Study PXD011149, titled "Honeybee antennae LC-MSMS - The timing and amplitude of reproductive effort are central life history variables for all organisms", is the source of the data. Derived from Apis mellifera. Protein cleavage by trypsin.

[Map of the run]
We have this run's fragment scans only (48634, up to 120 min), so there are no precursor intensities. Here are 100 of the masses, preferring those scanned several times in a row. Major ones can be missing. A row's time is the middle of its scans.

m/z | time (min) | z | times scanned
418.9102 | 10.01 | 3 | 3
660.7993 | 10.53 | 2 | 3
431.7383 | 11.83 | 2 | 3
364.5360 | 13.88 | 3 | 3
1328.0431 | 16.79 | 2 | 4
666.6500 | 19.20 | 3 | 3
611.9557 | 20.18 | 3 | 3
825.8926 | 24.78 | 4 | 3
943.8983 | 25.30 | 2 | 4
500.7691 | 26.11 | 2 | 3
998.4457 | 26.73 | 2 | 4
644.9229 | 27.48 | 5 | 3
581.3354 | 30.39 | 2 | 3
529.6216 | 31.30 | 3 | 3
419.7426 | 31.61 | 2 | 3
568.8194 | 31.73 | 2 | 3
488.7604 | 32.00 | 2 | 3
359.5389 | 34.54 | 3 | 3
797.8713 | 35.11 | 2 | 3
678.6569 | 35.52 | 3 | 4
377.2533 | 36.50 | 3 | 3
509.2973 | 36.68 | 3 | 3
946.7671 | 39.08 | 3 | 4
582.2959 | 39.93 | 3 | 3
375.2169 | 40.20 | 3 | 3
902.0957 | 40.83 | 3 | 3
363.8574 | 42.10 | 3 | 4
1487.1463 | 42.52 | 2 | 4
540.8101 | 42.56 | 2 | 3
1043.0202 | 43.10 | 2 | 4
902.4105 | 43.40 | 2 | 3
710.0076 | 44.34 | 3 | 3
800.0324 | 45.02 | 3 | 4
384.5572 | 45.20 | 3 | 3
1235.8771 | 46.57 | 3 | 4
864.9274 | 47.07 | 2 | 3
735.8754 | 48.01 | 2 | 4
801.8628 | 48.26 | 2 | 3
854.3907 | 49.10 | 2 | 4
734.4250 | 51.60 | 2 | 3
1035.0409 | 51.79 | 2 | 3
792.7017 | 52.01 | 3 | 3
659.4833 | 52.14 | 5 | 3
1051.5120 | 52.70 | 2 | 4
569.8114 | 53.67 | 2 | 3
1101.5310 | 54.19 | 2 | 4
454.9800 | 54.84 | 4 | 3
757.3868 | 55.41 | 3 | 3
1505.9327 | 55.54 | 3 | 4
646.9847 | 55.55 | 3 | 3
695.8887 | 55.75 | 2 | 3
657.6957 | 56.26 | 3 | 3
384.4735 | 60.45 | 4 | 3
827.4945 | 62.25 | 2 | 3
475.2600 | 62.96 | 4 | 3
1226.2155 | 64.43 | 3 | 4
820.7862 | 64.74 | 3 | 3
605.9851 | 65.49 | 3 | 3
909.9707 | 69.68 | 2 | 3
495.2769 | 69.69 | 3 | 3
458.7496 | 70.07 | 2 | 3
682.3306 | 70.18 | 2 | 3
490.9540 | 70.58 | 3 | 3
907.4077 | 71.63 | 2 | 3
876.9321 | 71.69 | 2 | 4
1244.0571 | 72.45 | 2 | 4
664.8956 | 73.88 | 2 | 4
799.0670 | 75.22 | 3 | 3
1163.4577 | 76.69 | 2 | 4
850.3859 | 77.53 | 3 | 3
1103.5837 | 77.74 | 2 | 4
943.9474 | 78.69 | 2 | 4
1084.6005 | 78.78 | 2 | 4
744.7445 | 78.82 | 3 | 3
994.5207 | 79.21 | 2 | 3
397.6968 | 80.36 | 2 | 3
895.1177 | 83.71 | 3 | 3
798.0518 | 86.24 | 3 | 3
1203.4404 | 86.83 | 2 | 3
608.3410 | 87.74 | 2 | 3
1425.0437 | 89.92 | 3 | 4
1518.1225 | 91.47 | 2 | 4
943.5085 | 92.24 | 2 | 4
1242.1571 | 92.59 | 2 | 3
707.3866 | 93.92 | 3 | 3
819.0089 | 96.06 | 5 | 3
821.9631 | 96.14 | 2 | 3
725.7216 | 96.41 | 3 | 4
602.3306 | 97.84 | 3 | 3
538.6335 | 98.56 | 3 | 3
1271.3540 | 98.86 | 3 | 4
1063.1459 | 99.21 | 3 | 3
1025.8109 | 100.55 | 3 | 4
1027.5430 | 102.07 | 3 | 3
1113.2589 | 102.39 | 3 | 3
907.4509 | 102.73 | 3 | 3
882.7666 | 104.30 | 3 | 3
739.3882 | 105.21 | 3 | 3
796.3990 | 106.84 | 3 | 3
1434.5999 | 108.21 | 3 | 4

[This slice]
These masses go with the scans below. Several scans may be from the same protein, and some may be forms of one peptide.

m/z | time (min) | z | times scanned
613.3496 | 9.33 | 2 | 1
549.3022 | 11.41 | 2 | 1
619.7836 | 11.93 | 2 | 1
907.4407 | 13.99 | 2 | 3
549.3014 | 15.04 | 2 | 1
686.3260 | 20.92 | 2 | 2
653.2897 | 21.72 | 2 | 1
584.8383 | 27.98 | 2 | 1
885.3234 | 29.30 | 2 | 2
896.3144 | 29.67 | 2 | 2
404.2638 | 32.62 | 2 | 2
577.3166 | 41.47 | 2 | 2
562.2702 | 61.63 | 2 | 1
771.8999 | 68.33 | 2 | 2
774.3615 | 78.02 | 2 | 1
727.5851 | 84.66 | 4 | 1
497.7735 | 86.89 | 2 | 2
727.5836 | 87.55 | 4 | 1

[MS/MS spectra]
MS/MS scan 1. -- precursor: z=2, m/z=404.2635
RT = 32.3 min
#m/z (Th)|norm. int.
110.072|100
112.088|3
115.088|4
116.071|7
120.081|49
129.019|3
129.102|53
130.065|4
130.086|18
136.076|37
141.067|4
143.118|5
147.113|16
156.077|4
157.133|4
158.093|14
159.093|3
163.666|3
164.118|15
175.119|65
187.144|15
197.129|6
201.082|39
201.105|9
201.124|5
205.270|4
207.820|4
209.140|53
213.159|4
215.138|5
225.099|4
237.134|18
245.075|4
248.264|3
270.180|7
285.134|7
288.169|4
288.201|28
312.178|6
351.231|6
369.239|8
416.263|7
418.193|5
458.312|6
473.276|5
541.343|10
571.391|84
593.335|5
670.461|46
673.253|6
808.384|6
Top hit: HVIGILR (0.98)
Source protein: Small nuclear ribonucleoprotein G (552827, A0A7M7TFZ3)
Peak identities: 175.119 is y_1, 288.201 is y_2, 458.312 is y_4, 571.391 is y_5, 670.461 is y_6, 237.134 is b_2, 158.093 is y_1-NH3, 209.140 is a_2, 213.159 is int VI, 270.180 is int VIG, 110.072 is immonium H, 112.088 is immonium R-NH3

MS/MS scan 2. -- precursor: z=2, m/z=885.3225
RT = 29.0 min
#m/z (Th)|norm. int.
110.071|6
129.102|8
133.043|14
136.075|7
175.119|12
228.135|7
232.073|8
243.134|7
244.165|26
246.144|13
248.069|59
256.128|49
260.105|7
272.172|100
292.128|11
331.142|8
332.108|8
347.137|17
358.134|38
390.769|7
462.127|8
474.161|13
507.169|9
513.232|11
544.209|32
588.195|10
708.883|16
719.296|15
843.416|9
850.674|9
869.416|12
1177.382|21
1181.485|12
Top hit: SC[Carbamidomethyl]VC[Carbamidomethyl]ADDADGPC[Carbamidomethyl]TDNL (0.90)
Source protein: LOW QUALITY PROTEIN: nidogen-2 (LOC408797, A0A7M7L2C4)
Peak identities: 246.144 is y_2, 719.296 is y_6, 248.069 is b_2, 347.137 is b_3, 507.169 is b_4, 228.135 is y_2-H2O, 133.043 is immonium C(cam)

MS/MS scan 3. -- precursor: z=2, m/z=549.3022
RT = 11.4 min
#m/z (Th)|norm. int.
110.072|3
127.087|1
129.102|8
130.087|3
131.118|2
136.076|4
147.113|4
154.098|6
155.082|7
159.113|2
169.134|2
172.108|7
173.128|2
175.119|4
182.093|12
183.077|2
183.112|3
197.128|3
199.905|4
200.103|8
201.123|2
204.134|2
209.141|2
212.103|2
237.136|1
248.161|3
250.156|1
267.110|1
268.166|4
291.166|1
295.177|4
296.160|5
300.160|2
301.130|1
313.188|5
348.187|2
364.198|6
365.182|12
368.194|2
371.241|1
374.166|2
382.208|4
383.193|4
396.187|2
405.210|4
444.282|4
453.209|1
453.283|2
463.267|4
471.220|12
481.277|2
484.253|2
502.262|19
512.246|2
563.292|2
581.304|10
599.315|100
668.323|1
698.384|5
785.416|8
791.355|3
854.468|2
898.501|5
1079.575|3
Top hit: QAISVPPGGSGK (0.99)
Source protein: LOW QUALITY PROTEIN: nidogen-2 (LOC408797, A0A7M7L2C4)
Peak identities: 147.113 is y_1, 204.134 is y_2, 291.166 is y_3, 348.187 is y_4, 405.210 is y_5, 502.262 is y_6, 599.315 is y_7, 300.160 is y_7^2+, 698.384 is y_8, 785.416 is y_9, 898.501 is y_10, 200.103 is b_2, 313.188 is b_3, 129.102 is y_1-H2O, 130.087 is y_1-NH3, 484.253 is y_6-H2O, 581.304 is y_7-H2O, 182.093 is b_2-H2O, 183.077 is b_2-NH3, 295.177 is b_3-H2O, 296.160 is b_3-NH3, 382.208 is b_4-H2O, 383.193 is b_4-NH3, 481.277 is b_5-H2O, 172.108 is a_2, 127.087 is int PG-CO, 155.082 is int PG, 169.134 is int VP-CO, 173.128 is int IS-CO, 183.112 is int IS-H2O, 197.128 is int VP, 201.123 is int IS, 212.103 is int PGG, 396.187 is int PPGGS, 453.209 is int PPGGSG

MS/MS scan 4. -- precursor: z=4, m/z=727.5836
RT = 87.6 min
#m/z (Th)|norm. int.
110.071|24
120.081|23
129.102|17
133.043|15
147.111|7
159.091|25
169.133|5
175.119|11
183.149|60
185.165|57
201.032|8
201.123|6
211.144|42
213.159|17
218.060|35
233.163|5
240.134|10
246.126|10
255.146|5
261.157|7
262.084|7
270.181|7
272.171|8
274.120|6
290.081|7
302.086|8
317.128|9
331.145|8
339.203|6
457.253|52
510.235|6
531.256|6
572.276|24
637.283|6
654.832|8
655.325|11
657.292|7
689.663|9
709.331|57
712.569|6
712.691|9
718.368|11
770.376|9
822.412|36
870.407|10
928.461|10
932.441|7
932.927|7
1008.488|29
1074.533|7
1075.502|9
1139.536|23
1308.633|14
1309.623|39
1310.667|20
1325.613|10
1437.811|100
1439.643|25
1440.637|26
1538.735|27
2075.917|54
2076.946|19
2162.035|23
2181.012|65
Top hit: IVGC[Carbamidomethyl]IC[Carbamidomethyl]EPDTSHVNWMWLHDGQPR (0.99)
Source protein: Cytochrome c oxidase subunit 5B, mitochondrial (552610, A0A7M7R8Y5)
Peak identities: 175.119 is y_1, 272.171 is y_2, 457.253 is y_4, 572.276 is y_5, 709.331 is y_6, 822.412 is y_7, 1008.488 is y_8, 1139.536 is y_9, 1325.613 is y_10, 1439.643 is y_11, 1538.735 is y_12, 932.441 is y_15^2+, 2075.917 is y_17, 213.159 is b_2, 270.181 is b_3, 255.146 is y_2-NH3, 2181.012 is b_18-H2O, 185.165 is a_2, 218.060 is int GC[Carbamidomethyl], 246.126 is int C[Carbamidomethyl]I-CO, 262.084 is int C[Carbamidomethyl]E-CO, 274.120 is int C[Carbamidomethyl]I, 290.081 is int C[Carbamidomethyl]E, 317.128 is int VGC[Carbamidomethyl], 331.145 is int GC[Carbamidomethyl]I, 110.071 is immonium H, 133.043 is immonium C(cam), 159.091 is immonium W, 1440.637 is y_11 isotope

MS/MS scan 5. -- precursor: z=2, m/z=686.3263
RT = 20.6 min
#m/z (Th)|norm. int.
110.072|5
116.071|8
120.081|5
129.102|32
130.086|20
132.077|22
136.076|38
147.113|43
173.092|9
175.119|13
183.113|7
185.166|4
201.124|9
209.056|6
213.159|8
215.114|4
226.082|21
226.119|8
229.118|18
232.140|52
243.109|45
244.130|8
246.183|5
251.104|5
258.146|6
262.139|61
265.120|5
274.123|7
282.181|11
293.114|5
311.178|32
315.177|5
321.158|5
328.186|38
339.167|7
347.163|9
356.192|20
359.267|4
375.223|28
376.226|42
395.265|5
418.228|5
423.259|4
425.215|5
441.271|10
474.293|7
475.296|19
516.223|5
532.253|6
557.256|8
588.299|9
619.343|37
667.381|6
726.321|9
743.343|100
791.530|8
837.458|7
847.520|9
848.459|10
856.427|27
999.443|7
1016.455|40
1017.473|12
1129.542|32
Top hit: NQLC[Carbamidomethyl]LPNGQN[Deamidated]GR (0.99)
Source protein: LOW QUALITY PROTEIN: nidogen-2 (LOC408797, A0A7M7L2C4)
Peak identities: 175.119 is y_1, 232.140 is y_2, 347.163 is y_3, 532.253 is y_5, 743.343 is y_7, 856.427 is y_8, 1016.455 is y_9, 1129.542 is y_10, 243.109 is b_2, 356.192 is b_3, 516.223 is b_4, 726.321 is y_7-NH3, 226.082 is b_2-NH3, 339.167 is b_3-NH3, 215.114 is a_2

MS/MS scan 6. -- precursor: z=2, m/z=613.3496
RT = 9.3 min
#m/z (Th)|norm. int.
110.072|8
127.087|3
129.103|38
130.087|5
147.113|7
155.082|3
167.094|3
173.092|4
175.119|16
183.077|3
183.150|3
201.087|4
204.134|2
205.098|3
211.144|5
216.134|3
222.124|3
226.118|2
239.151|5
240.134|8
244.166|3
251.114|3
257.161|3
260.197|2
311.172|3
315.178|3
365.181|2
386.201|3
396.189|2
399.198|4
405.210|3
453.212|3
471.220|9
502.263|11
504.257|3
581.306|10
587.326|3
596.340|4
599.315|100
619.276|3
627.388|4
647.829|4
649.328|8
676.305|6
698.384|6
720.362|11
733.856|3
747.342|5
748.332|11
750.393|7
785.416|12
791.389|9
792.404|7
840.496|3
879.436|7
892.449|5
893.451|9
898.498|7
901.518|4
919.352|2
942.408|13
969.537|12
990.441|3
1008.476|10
Against scan 3, this peptide measures about 128.09 Da heavier. Recurring here: scan 3's y_1, y_2, y_5, y_6, y_7, y_8, y_9 and y_10.
Top hit: KQAISVPPGGSGK (0.99)
Source protein: LOW QUALITY PROTEIN: nidogen-2 (LOC408797, A0A7M7L2C4)
Peak identities: 147.113 is y_1, 204.134 is y_2, 405.210 is y_5, 502.263 is y_6, 599.315 is y_7, 698.384 is y_8, 785.416 is y_9, 898.498 is y_10, 969.537 is y_11, 257.161 is b_2, 627.388 is b_6, 129.103 is y_1-H2O, 130.087 is y_1-NH3, 581.306 is y_7-H2O, 239.151 is b_2-H2O, 240.134 is b_2-NH3, 311.172 is b_3-NH3, 127.087 is int PG-CO, 155.082 is int PG, 396.189 is int PPGGS, 453.212 is int PPGGSG

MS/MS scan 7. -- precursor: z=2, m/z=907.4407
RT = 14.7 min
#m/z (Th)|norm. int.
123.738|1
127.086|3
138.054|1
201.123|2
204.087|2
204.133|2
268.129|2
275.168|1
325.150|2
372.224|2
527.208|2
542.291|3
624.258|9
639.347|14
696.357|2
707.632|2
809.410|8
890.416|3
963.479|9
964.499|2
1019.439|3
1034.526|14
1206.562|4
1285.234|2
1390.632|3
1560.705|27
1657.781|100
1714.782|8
Top hit: unassigned

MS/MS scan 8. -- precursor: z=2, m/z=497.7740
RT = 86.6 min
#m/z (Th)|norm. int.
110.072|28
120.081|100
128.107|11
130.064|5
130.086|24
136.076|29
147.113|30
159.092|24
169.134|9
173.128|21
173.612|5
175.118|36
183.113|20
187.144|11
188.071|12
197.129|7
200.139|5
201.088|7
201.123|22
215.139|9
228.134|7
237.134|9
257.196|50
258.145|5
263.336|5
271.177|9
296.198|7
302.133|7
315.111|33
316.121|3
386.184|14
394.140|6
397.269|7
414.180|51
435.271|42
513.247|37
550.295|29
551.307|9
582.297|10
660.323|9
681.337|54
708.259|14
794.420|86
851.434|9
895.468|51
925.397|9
Top hit: VTLMDFLR (0.99)
Source protein: Uncharacterized protein LOC411958 isoform X1 (LOC411958, A0A7M7M5N6)
Peak identities: 175.118 is y_1, 435.271 is y_3, 550.295 is y_4, 681.337 is y_5, 794.420 is y_6, 895.468 is y_7, 201.123 is b_2, 271.177 is y_2-NH3, 183.113 is b_2-H2O, 296.198 is b_3-H2O, 173.128 is a_2, 187.144 is int TL-CO, 197.129 is int TL-H2O, 215.139 is int TL, 394.140 is int MDF, 120.081 is immonium F

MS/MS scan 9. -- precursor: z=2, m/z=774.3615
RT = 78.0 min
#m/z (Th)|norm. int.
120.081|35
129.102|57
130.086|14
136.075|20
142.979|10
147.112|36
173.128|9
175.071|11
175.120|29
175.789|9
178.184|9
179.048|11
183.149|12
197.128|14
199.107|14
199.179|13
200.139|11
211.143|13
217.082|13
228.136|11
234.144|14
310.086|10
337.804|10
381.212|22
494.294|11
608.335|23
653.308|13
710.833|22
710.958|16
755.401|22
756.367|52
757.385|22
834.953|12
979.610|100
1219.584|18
Top hit: SSNSGSSWFGGLFSK (0.99)
Source protein: Uncharacterized protein LOC409888 isoform X1 (LOC409888, A0A7M7GMW6)
Peak identities: 147.112 is y_1, 234.144 is y_2, 381.212 is y_3, 494.294 is y_4, 608.335 is y_6, 755.401 is y_7, 175.071 is b_2, 129.102 is y_1-H2O, 130.086 is y_1-NH3, 120.081 is immonium F

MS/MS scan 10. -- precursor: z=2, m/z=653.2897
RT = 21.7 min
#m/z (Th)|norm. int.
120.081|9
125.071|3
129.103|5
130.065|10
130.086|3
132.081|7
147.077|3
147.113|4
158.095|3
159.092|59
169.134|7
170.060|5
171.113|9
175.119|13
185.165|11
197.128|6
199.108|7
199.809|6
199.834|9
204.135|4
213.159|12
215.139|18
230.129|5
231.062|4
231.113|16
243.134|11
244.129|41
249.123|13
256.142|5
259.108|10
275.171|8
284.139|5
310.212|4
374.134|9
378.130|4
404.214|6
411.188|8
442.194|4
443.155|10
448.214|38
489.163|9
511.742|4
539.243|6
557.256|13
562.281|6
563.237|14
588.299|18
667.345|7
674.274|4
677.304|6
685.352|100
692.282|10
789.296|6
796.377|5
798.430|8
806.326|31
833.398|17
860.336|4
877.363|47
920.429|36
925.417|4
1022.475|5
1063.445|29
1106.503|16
Top hit: LEWANEDGTDR (0.99)
Source protein: LOW QUALITY PROTEIN: nidogen-2 (LOC408797, A0A7M7L2C4)
Peak identities: 175.119 is y_1, 448.214 is y_4, 563.237 is y_5, 692.282 is y_6, 806.326 is y_7, 877.363 is y_8, 1063.445 is y_9, 243.134 is b_2, 158.095 is y_1-NH3, 674.274 is y_6-H2O, 789.296 is y_7-NH3, 860.336 is y_8-NH3, 215.139 is a_2, 159.092 is immonium W
Likely interfering peptide: EFDDLPPSEQK [z=2] - 147.113 is y_1, 275.171 is y_2, 404.214 is y_3, 588.299 is y_5, 685.352 is y_6, 798.430 is y_7

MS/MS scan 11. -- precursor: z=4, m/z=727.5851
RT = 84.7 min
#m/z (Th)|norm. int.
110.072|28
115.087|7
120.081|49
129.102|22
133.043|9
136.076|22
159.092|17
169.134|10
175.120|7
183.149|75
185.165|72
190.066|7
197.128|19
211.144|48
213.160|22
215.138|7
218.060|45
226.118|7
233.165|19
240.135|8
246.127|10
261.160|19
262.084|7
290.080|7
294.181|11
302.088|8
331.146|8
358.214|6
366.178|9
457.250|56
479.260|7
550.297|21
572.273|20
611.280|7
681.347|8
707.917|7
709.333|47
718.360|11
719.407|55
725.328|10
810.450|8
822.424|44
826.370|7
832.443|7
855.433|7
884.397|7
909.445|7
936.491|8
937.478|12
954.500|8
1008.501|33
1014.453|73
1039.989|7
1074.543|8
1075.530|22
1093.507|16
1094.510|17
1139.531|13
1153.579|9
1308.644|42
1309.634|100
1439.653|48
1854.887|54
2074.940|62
Same precursor as scan 4, but 3 min earlier. The peaks in common include that scan's y_1, y_4, y_5, y_6, y_7, y_8, y_9 and y_11.
Top hit: IVGC[Carbamidomethyl]IC[Carbamidomethyl]EPDTSHVNWMWLHDGQPR (0.90)
Source protein: Cytochrome c oxidase subunit 5B, mitochondrial (552610, A0A7M7R8Y5)
Peak identities: 175.120 is y_1, 457.250 is y_4, 572.273 is y_5, 709.333 is y_6, 822.424 is y_7, 1008.501 is y_8, 1139.531 is y_9, 1439.653 is y_11, 213.160 is b_2, 185.165 is a_2, 110.072 is immonium H, 133.043 is immonium C(cam), 159.092 is immonium W
Likely interfering peptide: IDHLAIFGSPISTTNMGEFK [z=3] - 294.181 is y_2, 366.178 is b_3, 479.260 is b_4, 550.297 is b_5, 611.280 is y_5, 725.328 is y_6, 810.450 is b_7, 826.370 is y_7, 954.500 is b_9, 1014.453 is y_9

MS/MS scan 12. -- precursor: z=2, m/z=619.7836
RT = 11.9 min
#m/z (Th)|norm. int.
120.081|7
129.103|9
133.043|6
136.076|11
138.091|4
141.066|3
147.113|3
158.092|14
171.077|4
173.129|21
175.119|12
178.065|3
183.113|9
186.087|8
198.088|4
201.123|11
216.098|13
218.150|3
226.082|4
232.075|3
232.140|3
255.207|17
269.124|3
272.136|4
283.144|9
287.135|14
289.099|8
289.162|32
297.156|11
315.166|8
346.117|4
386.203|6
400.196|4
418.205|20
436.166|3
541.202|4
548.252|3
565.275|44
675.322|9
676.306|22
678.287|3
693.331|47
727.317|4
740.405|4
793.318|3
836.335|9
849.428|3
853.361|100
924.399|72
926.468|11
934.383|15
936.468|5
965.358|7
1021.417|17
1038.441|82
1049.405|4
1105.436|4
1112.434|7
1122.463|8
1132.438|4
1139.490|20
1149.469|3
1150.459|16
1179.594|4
Top hit: VTNAC[Carbamidomethyl]QFEGGR (0.99)
Source protein: LOW QUALITY PROTEIN: nidogen-2 (LOC408797, A0A7M7L2C4)
Peak identities: 175.119 is y_1, 232.140 is y_2, 289.162 is y_3, 418.205 is y_4, 565.275 is y_5, 693.331 is y_6, 853.361 is y_7, 924.399 is y_8, 1038.441 is y_9, 1139.490 is y_10, 201.123 is b_2, 315.166 is b_3, 386.203 is b_4, 158.092 is y_1-NH3, 272.136 is y_3-NH3, 400.196 is y_4-H2O, 675.322 is y_6-H2O, 676.306 is y_6-NH3, 836.335 is y_7-NH3, 1021.417 is y_9-NH3, 1122.463 is y_10-NH3, 183.113 is b_2-H2O, 297.156 is b_3-H2O, 173.129 is a_2, 186.087 is int NA, 198.088 is int TN-H2O, 216.098 is int TN, 232.075 is int AC[Carbamidomethyl], 269.124 is int TNA-H2O, 287.135 is int TNA, 289.099 is int C[Carbamidomethyl]Q, 346.117 is int NAC[Carbamidomethyl], 436.166 is int C[Carbamidomethyl]QF, 120.081 is immonium F, 133.043 is immonium C(cam)
Likely interfering peptide: KFGDDC[Carbamidomethyl]VEDR [z=2] - 678.287 is y_5, 793.318 is y_6, 965.358 is y_8, 1112.434 is y_9

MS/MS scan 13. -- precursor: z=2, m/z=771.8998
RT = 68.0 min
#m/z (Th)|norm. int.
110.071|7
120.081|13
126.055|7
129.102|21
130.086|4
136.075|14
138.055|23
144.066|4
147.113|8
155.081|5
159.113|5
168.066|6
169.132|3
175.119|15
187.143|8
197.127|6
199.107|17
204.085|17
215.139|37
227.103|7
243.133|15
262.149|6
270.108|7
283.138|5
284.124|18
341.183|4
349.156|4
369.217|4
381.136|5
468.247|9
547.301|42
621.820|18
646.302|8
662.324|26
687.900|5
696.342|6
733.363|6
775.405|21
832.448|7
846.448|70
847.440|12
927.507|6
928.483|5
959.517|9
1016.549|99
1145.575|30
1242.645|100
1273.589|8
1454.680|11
Top hit: VSNPEGLAIDWVSR (0.99)
Source protein: LOW QUALITY PROTEIN: nidogen-2 (LOC408797, A0A7M7L2C4)
Peak identities: 175.119 is y_1, 262.149 is y_2, 547.301 is y_4, 662.324 is y_5, 775.405 is y_6, 846.448 is y_7, 959.517 is y_8, 1016.549 is y_9, 1145.575 is y_10, 1242.645 is y_11, 621.820 is y_11^2+, 283.138 is b_3-H2O, 284.124 is b_3-NH3, 159.113 is a_2, 199.107 is int PE-CO, 227.103 is int PE, 468.247 is int PEGLA

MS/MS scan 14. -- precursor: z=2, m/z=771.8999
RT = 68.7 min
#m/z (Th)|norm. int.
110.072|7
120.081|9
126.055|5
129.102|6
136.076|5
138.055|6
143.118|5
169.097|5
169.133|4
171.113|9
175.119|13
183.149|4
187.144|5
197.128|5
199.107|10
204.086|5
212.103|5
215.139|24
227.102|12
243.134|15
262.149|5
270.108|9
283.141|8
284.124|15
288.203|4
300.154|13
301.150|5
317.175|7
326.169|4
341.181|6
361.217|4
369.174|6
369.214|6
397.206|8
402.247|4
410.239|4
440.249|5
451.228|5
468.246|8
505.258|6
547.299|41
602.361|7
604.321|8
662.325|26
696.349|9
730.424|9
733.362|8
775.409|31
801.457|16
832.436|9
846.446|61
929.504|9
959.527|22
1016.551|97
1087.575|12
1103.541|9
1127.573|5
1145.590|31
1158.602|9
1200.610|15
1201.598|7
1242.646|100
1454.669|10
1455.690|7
The same precursor as scan 13. The peaks in common include scan 13's y_4, y_5, y_6, y_7, y_8, y_9, y_10 and y_11.
Top hit: VSNPEGLAIDWVSR (0.99)
Source protein: LOW QUALITY PROTEIN: nidogen-2 (LOC408797, A0A7M7L2C4)
Peak identities: 175.119 is y_1, 262.149 is y_2, 361.217 is y_3, 547.299 is y_4, 662.325 is y_5, 775.409 is y_6, 846.446 is y_7, 959.527 is y_8, 1016.551 is y_9, 1145.590 is y_10, 1242.646 is y_11, 301.150 is b_3, 1127.573 is y_10-H2O, 169.097 is b_2-H2O, 283.141 is b_3-H2O, 284.124 is b_3-NH3, 143.118 is int GL-CO, 171.113 is int GL, 199.107 is int PE-CO, 212.103 is int NP, 227.102 is int PE, 300.154 is int EGL, 397.206 is int PEGL, 468.246 is int PEGLA

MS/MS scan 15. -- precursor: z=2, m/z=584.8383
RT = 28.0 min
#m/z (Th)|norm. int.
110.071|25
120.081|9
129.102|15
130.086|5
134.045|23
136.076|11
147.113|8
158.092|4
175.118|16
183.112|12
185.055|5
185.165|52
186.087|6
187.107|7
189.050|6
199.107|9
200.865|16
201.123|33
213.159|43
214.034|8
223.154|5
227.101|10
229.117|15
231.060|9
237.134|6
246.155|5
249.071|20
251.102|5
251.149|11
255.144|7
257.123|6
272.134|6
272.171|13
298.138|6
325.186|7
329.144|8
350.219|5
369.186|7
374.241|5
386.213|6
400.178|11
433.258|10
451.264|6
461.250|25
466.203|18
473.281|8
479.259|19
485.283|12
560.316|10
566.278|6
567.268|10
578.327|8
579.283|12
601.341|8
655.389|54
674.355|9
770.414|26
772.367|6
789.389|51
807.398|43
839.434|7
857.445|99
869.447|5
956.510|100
Top hit: VLVSDGLVNPR (0.99)
Source protein: LOW QUALITY PROTEIN: nidogen-2 (LOC408797, A0A7M7L2C4)
Peak identities: 175.118 is y_1, 272.171 is y_2, 386.213 is y_3, 485.283 is y_4, 655.389 is y_6, 770.414 is y_7, 857.445 is y_8, 956.510 is y_9, 213.159 is b_2, 158.092 is y_1-NH3, 255.144 is y_2-NH3, 369.186 is y_3-NH3, 839.434 is y_8-H2O, 185.165 is a_2, 187.107 is int VS

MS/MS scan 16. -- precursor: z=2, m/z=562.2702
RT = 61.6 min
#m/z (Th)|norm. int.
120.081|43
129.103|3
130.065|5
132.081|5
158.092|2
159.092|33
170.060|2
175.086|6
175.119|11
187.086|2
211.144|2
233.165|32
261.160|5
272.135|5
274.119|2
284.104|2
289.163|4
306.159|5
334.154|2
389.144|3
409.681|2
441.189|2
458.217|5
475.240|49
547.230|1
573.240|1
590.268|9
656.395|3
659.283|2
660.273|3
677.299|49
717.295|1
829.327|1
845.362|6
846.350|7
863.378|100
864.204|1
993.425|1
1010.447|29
Top hit: IFWSDWNR (0.99)
Source protein: LOW QUALITY PROTEIN: nidogen-2 (LOC408797, A0A7M7L2C4)
Peak identities: 175.119 is y_1, 289.163 is y_2, 475.240 is y_3, 590.268 is y_4, 677.299 is y_5, 863.378 is y_6, 1010.447 is y_7, 261.160 is b_2, 158.092 is y_1-NH3, 272.135 is y_2-NH3, 458.217 is y_3-NH3, 573.240 is y_4-NH3, 659.283 is y_5-H2O, 660.273 is y_5-NH3, 845.362 is y_6-H2O, 846.350 is y_6-NH3, 993.425 is y_7-NH3, 233.165 is a_2, 274.119 is int WS, 306.159 is int FW-CO, 334.154 is int FW, 389.144 is int WSD, 120.081 is immonium F, 159.092 is immonium W

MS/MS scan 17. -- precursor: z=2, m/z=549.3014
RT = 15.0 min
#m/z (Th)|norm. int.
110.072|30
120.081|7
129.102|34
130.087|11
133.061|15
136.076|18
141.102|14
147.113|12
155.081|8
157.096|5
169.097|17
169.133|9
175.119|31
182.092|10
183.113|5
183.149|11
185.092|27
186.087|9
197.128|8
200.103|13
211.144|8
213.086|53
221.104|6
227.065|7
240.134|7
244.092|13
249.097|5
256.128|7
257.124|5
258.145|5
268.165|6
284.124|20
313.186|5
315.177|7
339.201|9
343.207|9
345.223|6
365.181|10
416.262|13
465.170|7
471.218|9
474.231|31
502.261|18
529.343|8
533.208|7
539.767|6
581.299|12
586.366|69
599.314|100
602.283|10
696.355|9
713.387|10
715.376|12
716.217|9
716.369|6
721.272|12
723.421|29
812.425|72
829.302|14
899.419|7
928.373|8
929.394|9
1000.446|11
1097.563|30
Same precursor as scan 3, but 4 min later. The peaks in common include scan 3's b_2, b_3, y_1, y_6 and y_7.
Top hit: QAISVPPGGSGK (0.90)
Source protein: LOW QUALITY PROTEIN: nidogen-2 (LOC408797, A0A7M7L2C4)
Peak identities: 147.113 is y_1, 502.261 is y_6, 599.314 is y_7, 200.103 is b_2, 313.186 is b_3, 129.102 is y_1-H2O, 130.087 is y_1-NH3, 581.299 is y_7-H2O, 182.092 is b_2-H2O
Likely interfering peptide: EDEHGLALGR [z=2] - 175.119 is y_1, 345.223 is y_3, 416.262 is y_4, 529.343 is y_5, 586.366 is y_6, 723.421 is y_7

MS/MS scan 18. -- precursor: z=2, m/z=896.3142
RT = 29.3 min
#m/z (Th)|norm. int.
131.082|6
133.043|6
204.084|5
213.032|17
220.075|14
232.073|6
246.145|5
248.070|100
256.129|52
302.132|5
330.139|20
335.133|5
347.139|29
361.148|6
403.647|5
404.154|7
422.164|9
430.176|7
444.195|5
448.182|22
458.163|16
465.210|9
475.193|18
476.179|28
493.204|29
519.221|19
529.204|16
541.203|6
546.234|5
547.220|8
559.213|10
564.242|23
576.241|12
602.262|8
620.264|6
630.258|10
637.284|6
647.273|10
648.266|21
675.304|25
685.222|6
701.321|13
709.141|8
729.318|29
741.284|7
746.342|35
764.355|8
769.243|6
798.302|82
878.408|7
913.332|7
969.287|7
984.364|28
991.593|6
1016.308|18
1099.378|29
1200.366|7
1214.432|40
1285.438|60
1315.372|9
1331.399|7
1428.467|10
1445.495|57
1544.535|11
Against scan 2, the neutral mass is about 21.98 Da heavier. Recurring here: that scan's b_2, b_3 and y_2. Moved by the same mass: that scan's y_6 to 741.284.
Top hit: SC[Carbamidomethyl]VC[Carbamidomethyl]ADDADGPC[Carbamidomethyl]TDNL with a sodium ion in place of a proton (+21.982 Da) (unlocalised) (0.90)
Source protein: LOW QUALITY PROTEIN: nidogen-2 (LOC408797, A0A7M7L2C4)
Peak identities: 246.145 is y_2, 741.284 is y_6, 798.302 is y_7, 913.332 is y_8, 984.364 is y_9, 1099.378 is y_10, 1214.432 is y_11, 1285.438 is y_12, 1445.495 is y_13, 1544.535 is y_14, 248.070 is b_2, 347.139 is b_3, 1428.467 is y_13-NH3, 220.075 is a_2, 232.073 is int C[Carbamidomethyl]A, 133.043 is immonium C(cam)

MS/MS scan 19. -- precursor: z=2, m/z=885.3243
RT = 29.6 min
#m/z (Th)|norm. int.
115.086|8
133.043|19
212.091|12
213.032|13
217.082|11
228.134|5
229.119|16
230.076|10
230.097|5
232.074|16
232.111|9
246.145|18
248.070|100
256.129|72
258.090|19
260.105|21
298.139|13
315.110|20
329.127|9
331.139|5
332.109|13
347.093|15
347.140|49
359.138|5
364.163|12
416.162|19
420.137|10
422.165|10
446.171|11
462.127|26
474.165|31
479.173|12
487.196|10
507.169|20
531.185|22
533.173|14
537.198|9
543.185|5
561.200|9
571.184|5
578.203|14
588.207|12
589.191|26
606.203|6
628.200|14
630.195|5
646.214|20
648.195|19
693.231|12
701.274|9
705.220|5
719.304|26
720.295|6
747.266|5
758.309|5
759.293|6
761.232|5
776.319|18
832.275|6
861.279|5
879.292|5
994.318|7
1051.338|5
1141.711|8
Same precursor as scan 2. The peaks in common include scan 2's b_2, b_3, b_4, y_2 and y_6.
Top hit: SC[Carbamidomethyl]VC[Carbamidomethyl]ADDADGPC[Carbamidomethyl]TDNL (0.99)
Source protein: LOW QUALITY PROTEIN: nidogen-2 (LOC408797, A0A7M7L2C4)
Peak identities: 246.145 is y_2, 719.304 is y_6, 776.319 is y_7, 248.070 is b_2, 347.140 is b_3, 507.169 is b_4, 578.203 is b_5, 693.231 is b_6, 879.292 is b_8, 994.318 is b_9, 1051.338 is b_10, 228.134 is y_2-H2O, 229.119 is y_2-NH3, 758.309 is y_7-H2O, 759.293 is y_7-NH3, 329.127 is b_3-H2O, 861.279 is b_8-H2O, 479.173 is a_4, 315.110 is int GPC[Carbamidomethyl], 359.138 is int PC[Carbamidomethyl]T, 420.137 is int C[Carbamidomethyl]VC[Carbamidomethyl], 446.171 is int VC[Carbamidomethyl]AD, 462.127 is int C[Carbamidomethyl]ADD, 474.165 is int PC[Carbamidomethyl]TD, 588.207 is int PC[Carbamidomethyl]TDN, 133.043 is immonium C(cam)

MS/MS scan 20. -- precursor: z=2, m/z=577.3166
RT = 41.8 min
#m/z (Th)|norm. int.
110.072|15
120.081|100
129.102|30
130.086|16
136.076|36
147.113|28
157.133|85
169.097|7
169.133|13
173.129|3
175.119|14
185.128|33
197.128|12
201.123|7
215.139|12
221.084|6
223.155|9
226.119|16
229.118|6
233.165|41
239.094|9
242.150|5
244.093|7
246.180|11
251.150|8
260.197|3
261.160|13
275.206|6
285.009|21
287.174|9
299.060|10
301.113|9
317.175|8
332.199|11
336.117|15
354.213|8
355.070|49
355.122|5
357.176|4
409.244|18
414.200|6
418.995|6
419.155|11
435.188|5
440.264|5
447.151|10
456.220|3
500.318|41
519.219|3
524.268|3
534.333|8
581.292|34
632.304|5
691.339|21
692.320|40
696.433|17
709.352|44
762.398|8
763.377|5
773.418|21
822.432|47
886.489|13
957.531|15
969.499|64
Top hit: AIFLQGDYVK (0.99)
Source protein: LOW QUALITY PROTEIN: nidogen-2 (LOC408797, A0A7M7L2C4)
Peak identities: 147.113 is y_1, 246.180 is y_2, 409.244 is y_3, 524.268 is y_4, 581.292 is y_5, 709.352 is y_6, 822.432 is y_7, 969.499 is y_8, 185.128 is b_2, 332.199 is b_3, 129.102 is y_1-H2O, 130.086 is y_1-NH3, 691.339 is y_6-H2O, 692.320 is y_6-NH3, 157.133 is a_2, 233.165 is int IF-CO, 242.150 is int LQ, 261.160 is int IF, 301.113 is int QGD, 336.117 is int GDY, 414.200 is int LQGD, 435.188 is int GDYV, 120.081 is immonium F, 136.076 is immonium Y

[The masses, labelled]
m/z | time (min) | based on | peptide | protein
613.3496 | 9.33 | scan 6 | KQAISVPPGGSGK | LOW QUALITY PROTEIN: nidogen-2 (A0A7M7L2C4)
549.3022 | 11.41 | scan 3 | QAISVPPGGSGK | LOW QUALITY PROTEIN: nidogen-2 (A0A7M7L2C4)
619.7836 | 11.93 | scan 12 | VTNAC[Carbamidomethyl]QFEGGR | LOW QUALITY PROTEIN: nidogen-2 (A0A7M7L2C4)
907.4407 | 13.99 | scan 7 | no label | -
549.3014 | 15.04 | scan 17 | QAISVPPGGSGK | LOW QUALITY PROTEIN: nidogen-2 (A0A7M7L2C4)
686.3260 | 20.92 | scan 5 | NQLC[Carbamidomethyl]LPNGQN[Deamidated]GR | LOW QUALITY PROTEIN: nidogen-2 (A0A7M7L2C4)
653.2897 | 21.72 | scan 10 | LEWANEDGTDR | LOW QUALITY PROTEIN: nidogen-2 (A0A7M7L2C4)
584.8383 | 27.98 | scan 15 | VLVSDGLVNPR | LOW QUALITY PROTEIN: nidogen-2 (A0A7M7L2C4)
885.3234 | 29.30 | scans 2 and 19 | SC[Carbamidomethyl]VC[Carbamidomethyl]ADDADGPC[Carbamidomethyl]TDNL | LOW QUALITY PROTEIN: nidogen-2 (A0A7M7L2C4)
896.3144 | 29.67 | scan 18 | SC[Carbamidomethyl]VC[Carbamidomethyl]ADDADGPC[Carbamidomethyl]TDNL, carrying a sodium ion in place of a proton (+21.982 Da) at an undetermined site | LOW QUALITY PROTEIN: nidogen-2 (A0A7M7L2C4)
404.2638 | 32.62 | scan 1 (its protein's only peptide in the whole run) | HVIGILR | Small nuclear ribonucleoprotein G (A0A7M7TFZ3) (rests on one peptide)
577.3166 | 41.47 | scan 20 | AIFLQGDYVK | LOW QUALITY PROTEIN: nidogen-2 (A0A7M7L2C4)
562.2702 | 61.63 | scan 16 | IFWSDWNR | LOW QUALITY PROTEIN: nidogen-2 (A0A7M7L2C4)
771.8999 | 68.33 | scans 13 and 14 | VSNPEGLAIDWVSR | LOW QUALITY PROTEIN: nidogen-2 (A0A7M7L2C4)
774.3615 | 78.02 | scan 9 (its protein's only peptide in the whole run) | SSNSGSSWFGGLFSK | Uncharacterized protein LOC409888 isoform X1 (A0A7M7GMW6) (rests on one peptide)
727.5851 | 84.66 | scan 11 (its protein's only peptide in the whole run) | IVGC[Carbamidomethyl]IC[Carbamidomethyl]EPDTSHVNWMWLHDGQPR | Cytochrome c oxidase subunit 5B, mitochondrial (A0A7M7R8Y5) (rests on one peptide)
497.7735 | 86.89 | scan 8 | VTLMDFLR | Uncharacterized protein LOC411958 isoform X1 (A0A7M7M5N6)
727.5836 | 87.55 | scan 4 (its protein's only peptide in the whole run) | IVGC[Carbamidomethyl]IC[Carbamidomethyl]EPDTSHVNWMWLHDGQPR | Cytochrome c oxidase subunit 5B, mitochondrial (A0A7M7R8Y5) (rests on one peptide)

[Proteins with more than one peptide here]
- Scans 2, 3, 5, 6, 10, 12, 13, 14, 15, 16, 17, 18, 19 and 20: 10 peptides of LOW QUALITY PROTEIN: nidogen-2 (LOC408797, A0A7M7L2C4). These scans cover residues 1224-1237, 1259-1269, 1280-1287, 1292-1312, 1387-1399, 1413-1423 and 1427-1454 of its 1454 residues.